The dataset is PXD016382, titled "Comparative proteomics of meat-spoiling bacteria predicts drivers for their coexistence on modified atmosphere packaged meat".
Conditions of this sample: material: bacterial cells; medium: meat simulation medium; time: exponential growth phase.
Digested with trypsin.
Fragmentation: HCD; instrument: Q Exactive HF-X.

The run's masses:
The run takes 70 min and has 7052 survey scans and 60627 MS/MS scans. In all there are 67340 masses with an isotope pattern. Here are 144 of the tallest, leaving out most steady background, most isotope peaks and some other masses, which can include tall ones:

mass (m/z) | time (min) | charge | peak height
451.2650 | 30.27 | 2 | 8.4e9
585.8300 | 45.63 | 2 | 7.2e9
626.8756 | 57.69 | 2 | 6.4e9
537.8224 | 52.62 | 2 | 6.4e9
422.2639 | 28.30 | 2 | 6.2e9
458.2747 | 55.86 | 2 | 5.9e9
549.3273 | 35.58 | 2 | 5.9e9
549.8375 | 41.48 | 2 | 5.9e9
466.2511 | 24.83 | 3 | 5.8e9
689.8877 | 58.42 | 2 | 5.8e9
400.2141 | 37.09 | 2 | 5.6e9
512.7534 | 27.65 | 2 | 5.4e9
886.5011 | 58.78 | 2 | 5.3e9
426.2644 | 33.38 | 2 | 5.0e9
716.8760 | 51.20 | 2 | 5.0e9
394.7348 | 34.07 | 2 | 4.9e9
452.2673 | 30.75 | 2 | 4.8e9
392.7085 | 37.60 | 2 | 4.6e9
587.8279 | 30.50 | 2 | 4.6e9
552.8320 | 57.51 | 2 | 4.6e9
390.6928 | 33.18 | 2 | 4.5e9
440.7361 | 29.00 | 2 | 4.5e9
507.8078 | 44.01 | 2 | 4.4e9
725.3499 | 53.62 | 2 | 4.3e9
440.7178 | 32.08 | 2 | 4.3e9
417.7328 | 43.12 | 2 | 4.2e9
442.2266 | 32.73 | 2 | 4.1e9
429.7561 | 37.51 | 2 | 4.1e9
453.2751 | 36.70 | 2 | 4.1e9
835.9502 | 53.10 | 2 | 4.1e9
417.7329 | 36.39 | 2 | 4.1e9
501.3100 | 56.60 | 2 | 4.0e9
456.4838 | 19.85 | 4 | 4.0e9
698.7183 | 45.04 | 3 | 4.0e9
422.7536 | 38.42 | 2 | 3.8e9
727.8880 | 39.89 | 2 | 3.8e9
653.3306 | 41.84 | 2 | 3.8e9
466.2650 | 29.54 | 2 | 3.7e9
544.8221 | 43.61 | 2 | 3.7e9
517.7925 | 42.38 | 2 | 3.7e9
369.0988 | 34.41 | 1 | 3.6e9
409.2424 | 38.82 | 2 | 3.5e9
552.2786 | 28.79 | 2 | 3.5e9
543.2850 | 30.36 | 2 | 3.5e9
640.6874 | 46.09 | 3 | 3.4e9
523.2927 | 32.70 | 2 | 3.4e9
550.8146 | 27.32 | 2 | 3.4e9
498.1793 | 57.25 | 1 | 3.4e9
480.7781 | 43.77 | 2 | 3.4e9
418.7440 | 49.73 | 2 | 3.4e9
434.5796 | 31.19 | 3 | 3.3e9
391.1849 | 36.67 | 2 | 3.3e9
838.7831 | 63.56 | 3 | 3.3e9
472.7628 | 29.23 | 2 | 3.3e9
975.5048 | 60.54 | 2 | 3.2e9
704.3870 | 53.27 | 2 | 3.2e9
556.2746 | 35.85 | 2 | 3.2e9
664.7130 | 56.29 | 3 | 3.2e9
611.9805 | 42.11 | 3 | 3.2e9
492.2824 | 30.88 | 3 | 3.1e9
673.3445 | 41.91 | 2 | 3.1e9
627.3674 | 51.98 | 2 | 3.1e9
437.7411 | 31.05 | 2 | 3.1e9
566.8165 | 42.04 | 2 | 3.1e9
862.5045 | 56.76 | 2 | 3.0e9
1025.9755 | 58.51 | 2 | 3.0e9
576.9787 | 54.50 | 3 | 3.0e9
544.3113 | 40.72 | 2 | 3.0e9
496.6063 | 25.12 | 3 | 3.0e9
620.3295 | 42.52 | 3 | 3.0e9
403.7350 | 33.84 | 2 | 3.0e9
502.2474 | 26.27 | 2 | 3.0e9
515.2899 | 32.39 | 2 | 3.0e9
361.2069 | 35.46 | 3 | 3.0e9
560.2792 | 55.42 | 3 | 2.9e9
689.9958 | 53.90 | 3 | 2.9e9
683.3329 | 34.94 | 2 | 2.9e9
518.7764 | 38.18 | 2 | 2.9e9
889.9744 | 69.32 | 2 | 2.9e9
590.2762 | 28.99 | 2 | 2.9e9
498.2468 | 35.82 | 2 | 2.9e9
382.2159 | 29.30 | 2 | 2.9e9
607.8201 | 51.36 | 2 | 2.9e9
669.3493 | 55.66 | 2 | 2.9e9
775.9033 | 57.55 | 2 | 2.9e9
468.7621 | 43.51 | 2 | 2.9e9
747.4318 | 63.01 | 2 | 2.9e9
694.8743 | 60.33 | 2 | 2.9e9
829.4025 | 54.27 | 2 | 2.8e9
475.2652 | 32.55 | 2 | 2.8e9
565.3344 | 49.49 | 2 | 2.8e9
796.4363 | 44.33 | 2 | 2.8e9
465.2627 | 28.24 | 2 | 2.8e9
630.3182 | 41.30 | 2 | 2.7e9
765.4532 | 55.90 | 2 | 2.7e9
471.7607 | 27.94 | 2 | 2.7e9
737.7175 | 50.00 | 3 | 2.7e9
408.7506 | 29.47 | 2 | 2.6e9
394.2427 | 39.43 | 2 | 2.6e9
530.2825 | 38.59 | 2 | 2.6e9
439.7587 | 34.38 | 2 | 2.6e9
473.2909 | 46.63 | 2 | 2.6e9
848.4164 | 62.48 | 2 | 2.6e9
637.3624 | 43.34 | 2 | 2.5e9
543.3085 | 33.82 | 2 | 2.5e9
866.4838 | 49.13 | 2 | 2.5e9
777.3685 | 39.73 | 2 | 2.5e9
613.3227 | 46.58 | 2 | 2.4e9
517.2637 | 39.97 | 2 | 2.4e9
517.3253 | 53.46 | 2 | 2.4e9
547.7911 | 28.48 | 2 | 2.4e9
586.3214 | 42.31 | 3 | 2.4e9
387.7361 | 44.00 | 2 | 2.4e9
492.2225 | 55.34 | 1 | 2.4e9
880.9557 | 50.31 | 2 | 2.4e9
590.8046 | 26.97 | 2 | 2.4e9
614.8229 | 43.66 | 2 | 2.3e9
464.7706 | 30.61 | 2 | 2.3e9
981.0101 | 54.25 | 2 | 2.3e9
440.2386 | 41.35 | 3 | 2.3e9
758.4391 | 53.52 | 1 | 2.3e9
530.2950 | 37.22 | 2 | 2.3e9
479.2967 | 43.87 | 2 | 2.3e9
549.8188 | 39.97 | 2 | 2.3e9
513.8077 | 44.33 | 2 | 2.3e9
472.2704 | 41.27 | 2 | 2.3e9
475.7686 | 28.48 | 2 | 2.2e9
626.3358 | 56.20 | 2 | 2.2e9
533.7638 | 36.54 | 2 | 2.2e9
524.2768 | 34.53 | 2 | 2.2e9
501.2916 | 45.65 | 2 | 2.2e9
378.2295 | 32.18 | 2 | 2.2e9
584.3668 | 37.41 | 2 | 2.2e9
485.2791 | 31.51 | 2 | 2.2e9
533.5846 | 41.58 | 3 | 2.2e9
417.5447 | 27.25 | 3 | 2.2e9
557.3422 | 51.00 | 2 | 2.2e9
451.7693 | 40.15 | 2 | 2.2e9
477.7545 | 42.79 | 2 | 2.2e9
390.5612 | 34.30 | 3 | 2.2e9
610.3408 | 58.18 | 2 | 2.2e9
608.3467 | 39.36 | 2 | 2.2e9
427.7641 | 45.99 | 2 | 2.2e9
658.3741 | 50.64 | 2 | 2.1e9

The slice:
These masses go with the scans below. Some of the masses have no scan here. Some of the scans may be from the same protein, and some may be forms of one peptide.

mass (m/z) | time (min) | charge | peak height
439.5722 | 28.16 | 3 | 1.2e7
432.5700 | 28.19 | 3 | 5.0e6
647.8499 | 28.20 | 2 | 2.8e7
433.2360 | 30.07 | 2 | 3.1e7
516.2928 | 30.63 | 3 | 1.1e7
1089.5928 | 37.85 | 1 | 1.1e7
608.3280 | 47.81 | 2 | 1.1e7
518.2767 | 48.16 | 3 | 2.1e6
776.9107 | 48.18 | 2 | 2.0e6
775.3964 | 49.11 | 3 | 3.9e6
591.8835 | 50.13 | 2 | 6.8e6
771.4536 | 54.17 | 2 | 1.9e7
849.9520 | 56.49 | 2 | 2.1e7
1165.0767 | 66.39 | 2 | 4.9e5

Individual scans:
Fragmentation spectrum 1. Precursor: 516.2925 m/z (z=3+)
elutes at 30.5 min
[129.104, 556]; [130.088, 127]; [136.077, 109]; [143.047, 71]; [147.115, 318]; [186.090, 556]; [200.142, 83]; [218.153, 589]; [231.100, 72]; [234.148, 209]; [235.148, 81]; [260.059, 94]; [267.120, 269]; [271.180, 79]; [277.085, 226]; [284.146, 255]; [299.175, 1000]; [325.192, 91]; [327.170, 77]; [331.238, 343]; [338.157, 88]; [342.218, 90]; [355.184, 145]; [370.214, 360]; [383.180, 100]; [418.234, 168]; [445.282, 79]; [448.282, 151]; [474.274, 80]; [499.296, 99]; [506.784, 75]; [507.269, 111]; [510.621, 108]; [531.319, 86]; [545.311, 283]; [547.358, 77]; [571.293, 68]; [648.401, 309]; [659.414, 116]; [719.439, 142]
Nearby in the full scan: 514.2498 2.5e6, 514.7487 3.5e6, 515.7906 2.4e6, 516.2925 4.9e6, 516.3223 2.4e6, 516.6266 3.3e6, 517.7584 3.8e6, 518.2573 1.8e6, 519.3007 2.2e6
Putative peptide: KGQTSGDTIKLPSSK (90%)
Explained peaks: 129.10 -> y1-H2O, 130.09 -> y1-NH3, 147.12 -> y1, 234.15 -> y2, 418.23 -> y4, 510.62 -> precursor-NH3+++, 531.32 -> y5, 659.41 -> y6

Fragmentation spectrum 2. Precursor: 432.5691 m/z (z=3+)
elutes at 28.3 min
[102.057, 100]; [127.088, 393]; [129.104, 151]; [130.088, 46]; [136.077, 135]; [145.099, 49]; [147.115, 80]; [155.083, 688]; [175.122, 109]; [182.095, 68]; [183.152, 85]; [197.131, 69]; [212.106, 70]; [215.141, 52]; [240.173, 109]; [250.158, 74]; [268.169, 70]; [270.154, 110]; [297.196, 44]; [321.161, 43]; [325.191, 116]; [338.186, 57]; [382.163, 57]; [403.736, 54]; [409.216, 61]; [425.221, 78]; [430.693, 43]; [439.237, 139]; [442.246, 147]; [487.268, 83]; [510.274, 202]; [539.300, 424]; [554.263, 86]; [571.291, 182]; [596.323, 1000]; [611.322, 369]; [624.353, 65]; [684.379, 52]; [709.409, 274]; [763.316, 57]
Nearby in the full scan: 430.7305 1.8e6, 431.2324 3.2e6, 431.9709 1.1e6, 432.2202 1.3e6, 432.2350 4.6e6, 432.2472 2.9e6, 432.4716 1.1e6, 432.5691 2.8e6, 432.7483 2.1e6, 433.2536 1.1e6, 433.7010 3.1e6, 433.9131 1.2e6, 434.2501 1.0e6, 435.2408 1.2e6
Putative peptide: KANQEITATYR as its M+1 isotope (99%)
Explained peaks: 102.06 -> Imm-E, 136.08 -> Imm-Y, 175.12 -> y1, 321.16 -> y2-NH3, 338.19 -> y2, 425.22 -> b4-NH3, 439.24 -> y3, 442.25 -> b4, 510.27 -> y4, 554.26 -> b5-NH3, 571.29 -> b5, 611.32 -> y5, 684.38 -> b6

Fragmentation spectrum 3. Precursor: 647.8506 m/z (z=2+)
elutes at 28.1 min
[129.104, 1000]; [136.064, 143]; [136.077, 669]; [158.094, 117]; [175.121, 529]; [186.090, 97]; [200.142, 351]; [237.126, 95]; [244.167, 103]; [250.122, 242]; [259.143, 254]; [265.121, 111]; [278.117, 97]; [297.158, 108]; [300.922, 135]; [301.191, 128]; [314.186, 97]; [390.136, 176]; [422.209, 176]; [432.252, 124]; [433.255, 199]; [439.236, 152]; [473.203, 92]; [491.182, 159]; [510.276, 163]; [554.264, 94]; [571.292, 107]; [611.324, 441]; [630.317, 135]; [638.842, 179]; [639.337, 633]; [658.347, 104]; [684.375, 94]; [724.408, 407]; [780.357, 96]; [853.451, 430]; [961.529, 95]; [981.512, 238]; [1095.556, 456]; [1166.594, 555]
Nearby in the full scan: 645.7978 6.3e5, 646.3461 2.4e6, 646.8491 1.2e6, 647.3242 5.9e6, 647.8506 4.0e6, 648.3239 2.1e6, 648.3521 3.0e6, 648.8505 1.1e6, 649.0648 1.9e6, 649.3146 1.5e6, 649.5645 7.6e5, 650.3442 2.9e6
Putative peptide: KANQEITATYR (99%)
Explained peaks: 136.08 -> Imm-Y, 158.09 -> y1-NH3, 175.12 -> y1, 186.09 -> internal AN, 200.14 -> b2, 237.13 -> internal TY-CO, 265.12 -> internal TY, 297.16 -> b3-NH3, 314.19 -> b3, 422.21 -> y3-NH3, 439.24 -> y3, 510.28 -> y4, 554.26 -> b5-NH3, 571.29 -> b5, 611.32 -> y5, 638.84 -> precursor-H2O++, 639.34 -> precursor-NH3++, 684.38 -> b6, 724.41 -> y6, 853.45 -> y7, 981.51 -> y8, 1095.56 -> y9, 1166.59 -> y10

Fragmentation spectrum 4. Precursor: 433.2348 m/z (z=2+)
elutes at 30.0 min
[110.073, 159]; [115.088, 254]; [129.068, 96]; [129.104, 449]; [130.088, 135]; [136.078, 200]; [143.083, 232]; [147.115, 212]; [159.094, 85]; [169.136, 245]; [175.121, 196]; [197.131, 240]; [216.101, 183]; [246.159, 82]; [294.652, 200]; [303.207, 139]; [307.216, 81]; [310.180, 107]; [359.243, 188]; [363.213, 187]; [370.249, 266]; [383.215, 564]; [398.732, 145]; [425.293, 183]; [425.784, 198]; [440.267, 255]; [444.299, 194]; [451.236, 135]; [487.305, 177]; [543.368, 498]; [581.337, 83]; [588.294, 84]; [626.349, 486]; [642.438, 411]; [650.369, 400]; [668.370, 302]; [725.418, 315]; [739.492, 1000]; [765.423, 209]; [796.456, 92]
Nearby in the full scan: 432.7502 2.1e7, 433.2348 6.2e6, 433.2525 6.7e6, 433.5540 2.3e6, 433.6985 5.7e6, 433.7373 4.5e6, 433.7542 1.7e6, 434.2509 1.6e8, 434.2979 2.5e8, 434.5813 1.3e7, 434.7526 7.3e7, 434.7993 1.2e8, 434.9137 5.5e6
Putative peptide: TNYQLAR (90%)
Explained peaks: 136.08 -> Imm-Y, 175.12 -> y1, 216.10 -> b2, 246.16 -> y2, 359.24 -> y3, 487.31 -> y4, 650.37 -> y5

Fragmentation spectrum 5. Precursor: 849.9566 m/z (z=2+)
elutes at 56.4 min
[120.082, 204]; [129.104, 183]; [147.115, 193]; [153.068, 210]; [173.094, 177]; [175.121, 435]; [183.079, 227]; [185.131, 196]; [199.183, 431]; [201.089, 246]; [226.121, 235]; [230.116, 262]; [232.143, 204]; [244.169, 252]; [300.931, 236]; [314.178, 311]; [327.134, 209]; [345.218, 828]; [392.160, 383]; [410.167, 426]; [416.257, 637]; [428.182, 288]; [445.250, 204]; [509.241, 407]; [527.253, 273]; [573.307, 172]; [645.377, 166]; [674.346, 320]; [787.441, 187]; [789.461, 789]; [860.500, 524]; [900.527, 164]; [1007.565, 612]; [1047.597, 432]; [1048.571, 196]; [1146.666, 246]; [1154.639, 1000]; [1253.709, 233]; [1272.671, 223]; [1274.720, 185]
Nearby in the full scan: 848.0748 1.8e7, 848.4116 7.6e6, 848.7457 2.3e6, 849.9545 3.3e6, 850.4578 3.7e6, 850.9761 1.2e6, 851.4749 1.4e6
Putative peptide: EAGSTVFFAPYIAPTK (90%)
Explained peaks: 120.08 -> Imm-F, 129.10 -> y1-H2O, 147.12 -> y1, 173.09 -> a2, 183.08 -> b2-H2O, 185.13 -> internal IA, 201.09 -> b2, 230.12 -> a3, 327.13 -> b4-H2O, 345.22 -> y3, 416.26 -> y4, 428.18 -> b5-H2O, 445.25 -> internal APYI, 527.25 -> b6-H2O, 789.46 -> y7, 860.50 -> y8, 1007.57 -> y9, 1154.64 -> y10, 1253.71 -> y11

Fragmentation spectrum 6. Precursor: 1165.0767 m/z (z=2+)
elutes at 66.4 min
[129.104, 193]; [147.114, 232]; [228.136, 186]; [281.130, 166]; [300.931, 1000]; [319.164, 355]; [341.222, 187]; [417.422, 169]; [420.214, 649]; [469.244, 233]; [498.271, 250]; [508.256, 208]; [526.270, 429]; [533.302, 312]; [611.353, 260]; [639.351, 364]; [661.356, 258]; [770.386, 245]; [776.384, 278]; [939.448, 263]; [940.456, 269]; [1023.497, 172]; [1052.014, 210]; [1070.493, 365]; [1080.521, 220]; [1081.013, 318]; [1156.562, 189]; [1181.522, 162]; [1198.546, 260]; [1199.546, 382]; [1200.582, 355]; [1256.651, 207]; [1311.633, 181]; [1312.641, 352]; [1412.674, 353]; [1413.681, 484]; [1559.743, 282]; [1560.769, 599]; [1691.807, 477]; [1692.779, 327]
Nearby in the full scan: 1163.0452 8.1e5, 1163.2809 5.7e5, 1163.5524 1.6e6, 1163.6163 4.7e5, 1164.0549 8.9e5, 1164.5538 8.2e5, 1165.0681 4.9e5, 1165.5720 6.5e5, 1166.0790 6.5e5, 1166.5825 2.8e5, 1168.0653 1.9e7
Putative peptide: IGGPSGGLMFTLQMYDQLTGDK (99%)
Explained peaks: 129.10 -> y1-H2O, 147.11 -> y1, 228.14 -> b3, 319.16 -> y3, 420.21 -> y4, 469.24 -> b6, 498.27 -> a7, 508.26 -> b7-H2O, 526.27 -> b7, 533.30 -> y5, 611.35 -> a8, 639.35 -> b8, 661.36 -> y6, 770.39 -> b9, 776.38 -> y7, 939.45 -> y8, 940.46 -> y8 M+1, 1070.49 -> y9, 1156.56 -> precursor-NH3++, 1181.52 -> y10-NH3, 1198.55 -> y10, 1199.55 -> y10 M+1, 1311.63 -> y11, 1412.67 -> y12, 1413.68 -> y12 M+1, 1559.74 -> y13

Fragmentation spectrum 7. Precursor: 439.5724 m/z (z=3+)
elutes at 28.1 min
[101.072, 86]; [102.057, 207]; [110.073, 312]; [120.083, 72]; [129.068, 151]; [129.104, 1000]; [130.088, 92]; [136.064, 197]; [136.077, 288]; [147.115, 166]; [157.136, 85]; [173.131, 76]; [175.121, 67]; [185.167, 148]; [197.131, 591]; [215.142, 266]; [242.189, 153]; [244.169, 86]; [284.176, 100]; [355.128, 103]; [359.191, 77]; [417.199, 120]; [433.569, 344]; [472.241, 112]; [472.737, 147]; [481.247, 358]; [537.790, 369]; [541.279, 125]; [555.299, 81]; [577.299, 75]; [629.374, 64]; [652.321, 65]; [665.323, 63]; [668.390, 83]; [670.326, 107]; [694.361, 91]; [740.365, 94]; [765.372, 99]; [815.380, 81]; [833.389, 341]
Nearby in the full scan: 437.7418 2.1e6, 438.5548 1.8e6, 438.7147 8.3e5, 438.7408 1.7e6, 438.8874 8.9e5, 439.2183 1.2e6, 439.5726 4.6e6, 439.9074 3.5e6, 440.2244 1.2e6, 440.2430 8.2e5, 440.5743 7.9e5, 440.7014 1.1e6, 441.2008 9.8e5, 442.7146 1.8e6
Putative peptide: EILKYEEQHK (99%)
Explained peaks: 101.07 -> Imm-Q, 102.06 -> a1, 110.07 -> Imm-H, 129.10 -> y1-H2O, 130.09 -> y1-NH3, 136.08 -> Imm-Y, 147.12 -> y1, 215.14 -> a2, 242.19 -> internal LK, 284.18 -> y2, 417.20 -> y6++, 433.57 -> precursor-H2O+++, 472.24 -> y7-H2O++, 472.74 -> y7-NH3++, 481.25 -> y7++, 537.79 -> y8++, 541.28 -> y4, 629.37 -> b5-H2O, 670.33 -> y5, 815.38 -> y6-H2O, 833.39 -> y6

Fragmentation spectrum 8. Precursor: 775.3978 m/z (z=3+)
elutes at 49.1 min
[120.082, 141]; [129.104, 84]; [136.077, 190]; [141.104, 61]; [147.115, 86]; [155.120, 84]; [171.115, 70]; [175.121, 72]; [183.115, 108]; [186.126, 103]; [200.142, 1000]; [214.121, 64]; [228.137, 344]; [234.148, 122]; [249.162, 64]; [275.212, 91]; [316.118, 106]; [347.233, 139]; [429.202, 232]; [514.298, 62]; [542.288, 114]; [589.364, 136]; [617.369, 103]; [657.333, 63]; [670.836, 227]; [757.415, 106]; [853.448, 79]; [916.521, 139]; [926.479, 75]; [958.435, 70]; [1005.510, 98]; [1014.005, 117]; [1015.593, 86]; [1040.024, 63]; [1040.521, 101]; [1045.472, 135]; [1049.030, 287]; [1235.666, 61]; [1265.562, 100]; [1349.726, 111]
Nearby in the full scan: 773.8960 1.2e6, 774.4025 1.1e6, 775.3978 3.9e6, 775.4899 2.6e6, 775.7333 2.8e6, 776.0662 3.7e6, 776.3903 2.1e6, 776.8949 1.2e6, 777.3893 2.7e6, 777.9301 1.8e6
Putative peptide: NISGTGTMNVNGYVGEIGGIDKK (90%)
Explained peaks: 129.10 -> y1-H2O, 136.08 -> Imm-Y, 147.12 -> y1, 171.12 -> internal IG, 186.13 -> internal NV-CO, 200.14 -> a2, 214.12 -> internal NV, 228.14 -> b2, 275.21 -> y2, 617.37 -> y6, 916.52 -> y9, 926.48 -> y18++, 958.44 -> b10-NH3, 1005.51 -> y20++, 1015.59 -> y10, 1040.02 -> y21-H2O++, 1040.52 -> y21-NH3++, 1049.03 -> y21++, 1349.73 -> y13

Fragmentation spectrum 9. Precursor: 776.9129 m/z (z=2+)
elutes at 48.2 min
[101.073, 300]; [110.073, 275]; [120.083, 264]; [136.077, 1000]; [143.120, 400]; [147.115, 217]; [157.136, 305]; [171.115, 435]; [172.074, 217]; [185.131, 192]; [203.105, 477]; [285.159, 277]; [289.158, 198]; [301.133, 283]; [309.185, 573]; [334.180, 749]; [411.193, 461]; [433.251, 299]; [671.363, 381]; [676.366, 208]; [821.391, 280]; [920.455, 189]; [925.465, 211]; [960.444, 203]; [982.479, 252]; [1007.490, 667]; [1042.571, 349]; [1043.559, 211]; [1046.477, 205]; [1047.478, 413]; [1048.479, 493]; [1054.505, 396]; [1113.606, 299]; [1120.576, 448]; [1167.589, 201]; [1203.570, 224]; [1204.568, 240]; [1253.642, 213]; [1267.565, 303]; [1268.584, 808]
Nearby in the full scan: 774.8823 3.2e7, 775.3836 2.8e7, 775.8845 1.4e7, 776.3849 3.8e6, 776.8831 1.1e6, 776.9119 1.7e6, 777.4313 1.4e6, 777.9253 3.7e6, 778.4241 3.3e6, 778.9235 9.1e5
Putative peptide: GIYVLSVSDTSHFK (99%)
Explained peaks: 110.07 -> Imm-H, 120.08 -> Imm-F, 136.08 -> Imm-Y, 143.12 -> a2, 147.12 -> y1, 171.12 -> b2, 334.18 -> b3, 433.25 -> b4, 821.39 -> y7, 920.46 -> y8, 1007.49 -> y9, 1120.58 -> y10

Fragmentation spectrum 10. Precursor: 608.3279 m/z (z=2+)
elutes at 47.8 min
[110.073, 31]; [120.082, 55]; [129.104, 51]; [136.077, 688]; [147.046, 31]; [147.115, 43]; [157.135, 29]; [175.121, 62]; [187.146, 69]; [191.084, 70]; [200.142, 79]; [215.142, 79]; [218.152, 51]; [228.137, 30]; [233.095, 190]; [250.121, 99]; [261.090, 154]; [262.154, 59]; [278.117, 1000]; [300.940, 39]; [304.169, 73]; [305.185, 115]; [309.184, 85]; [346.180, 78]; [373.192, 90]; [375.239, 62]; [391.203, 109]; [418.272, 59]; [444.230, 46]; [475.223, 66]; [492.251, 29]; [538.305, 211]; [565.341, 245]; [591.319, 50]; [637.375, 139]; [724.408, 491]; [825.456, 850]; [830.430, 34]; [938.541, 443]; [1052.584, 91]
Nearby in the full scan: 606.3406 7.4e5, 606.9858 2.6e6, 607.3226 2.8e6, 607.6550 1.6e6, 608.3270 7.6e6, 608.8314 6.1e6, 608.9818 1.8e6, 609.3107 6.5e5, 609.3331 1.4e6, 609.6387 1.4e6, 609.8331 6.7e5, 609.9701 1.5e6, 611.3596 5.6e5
Putative peptide: YNITSVYLSR (99%)
Explained peaks: 136.08 -> Imm-Y, 175.12 -> y1, 187.15 -> internal IT-CO, 200.14 -> internal NI-CO, 215.14 -> internal IT, 228.14 -> internal NI, 250.12 -> a2, 261.09 -> b2-NH3, 262.15 -> y2, 278.12 -> b2, 373.19 -> b3-H2O, 375.24 -> y3, 391.20 -> b3, 475.22 -> b4-NH3, 492.25 -> b4, 538.31 -> y4, 637.38 -> y5, 724.41 -> y6, 825.46 -> y7, 938.54 -> y8, 1052.58 -> y9

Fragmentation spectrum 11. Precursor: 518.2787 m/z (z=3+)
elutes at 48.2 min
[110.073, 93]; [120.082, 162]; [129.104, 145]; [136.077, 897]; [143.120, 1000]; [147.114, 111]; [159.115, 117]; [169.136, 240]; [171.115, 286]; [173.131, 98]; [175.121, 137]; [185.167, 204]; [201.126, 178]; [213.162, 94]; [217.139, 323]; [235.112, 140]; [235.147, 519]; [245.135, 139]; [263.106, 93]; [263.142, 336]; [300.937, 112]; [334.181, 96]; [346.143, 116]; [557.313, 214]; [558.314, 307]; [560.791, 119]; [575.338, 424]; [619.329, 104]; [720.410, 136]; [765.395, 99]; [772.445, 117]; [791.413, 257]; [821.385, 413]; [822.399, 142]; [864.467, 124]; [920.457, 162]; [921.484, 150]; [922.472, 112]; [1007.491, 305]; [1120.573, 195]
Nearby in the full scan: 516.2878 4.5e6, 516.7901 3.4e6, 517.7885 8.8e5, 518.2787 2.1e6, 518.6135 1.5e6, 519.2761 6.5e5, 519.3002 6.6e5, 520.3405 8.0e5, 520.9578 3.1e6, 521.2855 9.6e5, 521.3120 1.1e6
The same neutral mass as scan 9, in a different charge state and at about the same time. Recurring here: that scan's b2, b3, y1, y7, y8, y9 and y10.
Putative peptide: GIYVLSVSDTSHFK (99%)
Explained peaks: 110.07 -> Imm-H, 120.08 -> Imm-F, 129.10 -> y1-H2O, 136.08 -> Imm-Y, 143.12 -> a2, 147.11 -> y1, 171.12 -> b2, 173.13 -> internal LS-CO, 185.17 -> internal VL-CO, 201.13 -> internal LS, 213.16 -> internal VL, 235.15 -> internal YV-CO, 263.14 -> internal YV, 334.18 -> b3, 560.79 -> y10++, 619.33 -> y5, 821.39 -> y7, 920.46 -> y8, 1007.49 -> y9, 1120.57 -> y10

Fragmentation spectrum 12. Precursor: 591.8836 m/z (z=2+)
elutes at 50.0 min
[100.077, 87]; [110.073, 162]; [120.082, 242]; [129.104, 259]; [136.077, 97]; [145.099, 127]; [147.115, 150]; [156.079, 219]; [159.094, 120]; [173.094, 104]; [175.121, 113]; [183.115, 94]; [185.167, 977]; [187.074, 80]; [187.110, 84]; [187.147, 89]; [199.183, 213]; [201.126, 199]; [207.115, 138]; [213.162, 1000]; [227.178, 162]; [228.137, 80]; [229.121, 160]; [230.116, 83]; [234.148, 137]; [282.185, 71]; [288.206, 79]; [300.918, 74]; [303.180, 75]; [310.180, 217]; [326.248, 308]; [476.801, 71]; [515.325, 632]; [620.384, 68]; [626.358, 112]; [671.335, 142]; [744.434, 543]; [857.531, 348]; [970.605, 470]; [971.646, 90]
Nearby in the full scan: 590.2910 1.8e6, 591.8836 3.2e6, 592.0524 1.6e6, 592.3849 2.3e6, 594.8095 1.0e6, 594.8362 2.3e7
Putative peptide: VLLLTQPAISK (99%)
Explained peaks: 129.10 -> y1-H2O, 147.12 -> y1, 183.12 -> internal IS-H2O, 185.17 -> a2, 199.18 -> internal LL-CO, 201.13 -> internal IS, 213.16 -> b2, 227.18 -> internal LL, 230.12 -> internal TQ, 234.15 -> y2, 282.19 -> internal PAI, 326.25 -> b3, 476.80 -> y9-H2O++, 515.33 -> y5, 626.36 -> y6-NH3, 744.43 -> y7, 970.61 -> y9

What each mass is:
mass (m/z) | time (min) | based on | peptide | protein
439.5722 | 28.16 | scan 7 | EILKYEEQHK | PDZ domain-containing protein (A0AB35G0W8)
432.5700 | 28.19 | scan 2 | KANQEITATYR as its M+1 isotope | PDZ domain-containing protein (A0AB35G0W8)
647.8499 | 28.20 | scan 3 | KANQEITATYR | PDZ domain-containing protein (A0AB35G0W8)
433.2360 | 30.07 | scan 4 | TNYQLAR | PDZ domain-containing protein (A0AB35G0W8)
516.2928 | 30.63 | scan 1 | KGQTSGDTIKLPSSK | PDZ domain-containing protein (A0AB35G0W8)
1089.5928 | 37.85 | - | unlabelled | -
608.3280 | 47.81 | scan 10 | YNITSVYLSR | PDZ domain-containing protein (A0AB35G0W8)
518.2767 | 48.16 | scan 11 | GIYVLSVSDTSHFK | PDZ domain-containing protein (A0AB35G0W8)
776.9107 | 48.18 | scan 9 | GIYVLSVSDTSHFK | PDZ domain-containing protein (A0AB35G0W8)
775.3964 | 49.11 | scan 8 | NISGTGTMNVNGYVGEIGGIDKK | PDZ domain-containing protein (A0AB35G0W8)
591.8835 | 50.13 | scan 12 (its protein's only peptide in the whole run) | VLLLTQPAISK | LysR family transcriptional regulator (A0AB35FZL3) (rests on one peptide)
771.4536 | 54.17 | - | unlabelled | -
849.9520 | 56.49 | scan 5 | EAGSTVFFAPYIAPTK | PDZ domain-containing protein (A0AB35G0W8)
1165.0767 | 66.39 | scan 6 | IGGPSGGLMFTLQMYDQLTGDK | PDZ domain-containing protein (A0AB35G0W8)

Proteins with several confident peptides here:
- Scans 1, 2, 3, 4, 5, 6, 7, 8, 9, 10 and 11: 9 peptides of PDZ domain-containing protein (KII88_06880, A0AB35G0W8). These scans cover residues 57-66, 120-144, 190-204, 238-259, 265-287 and 293-325 of its 363 residues.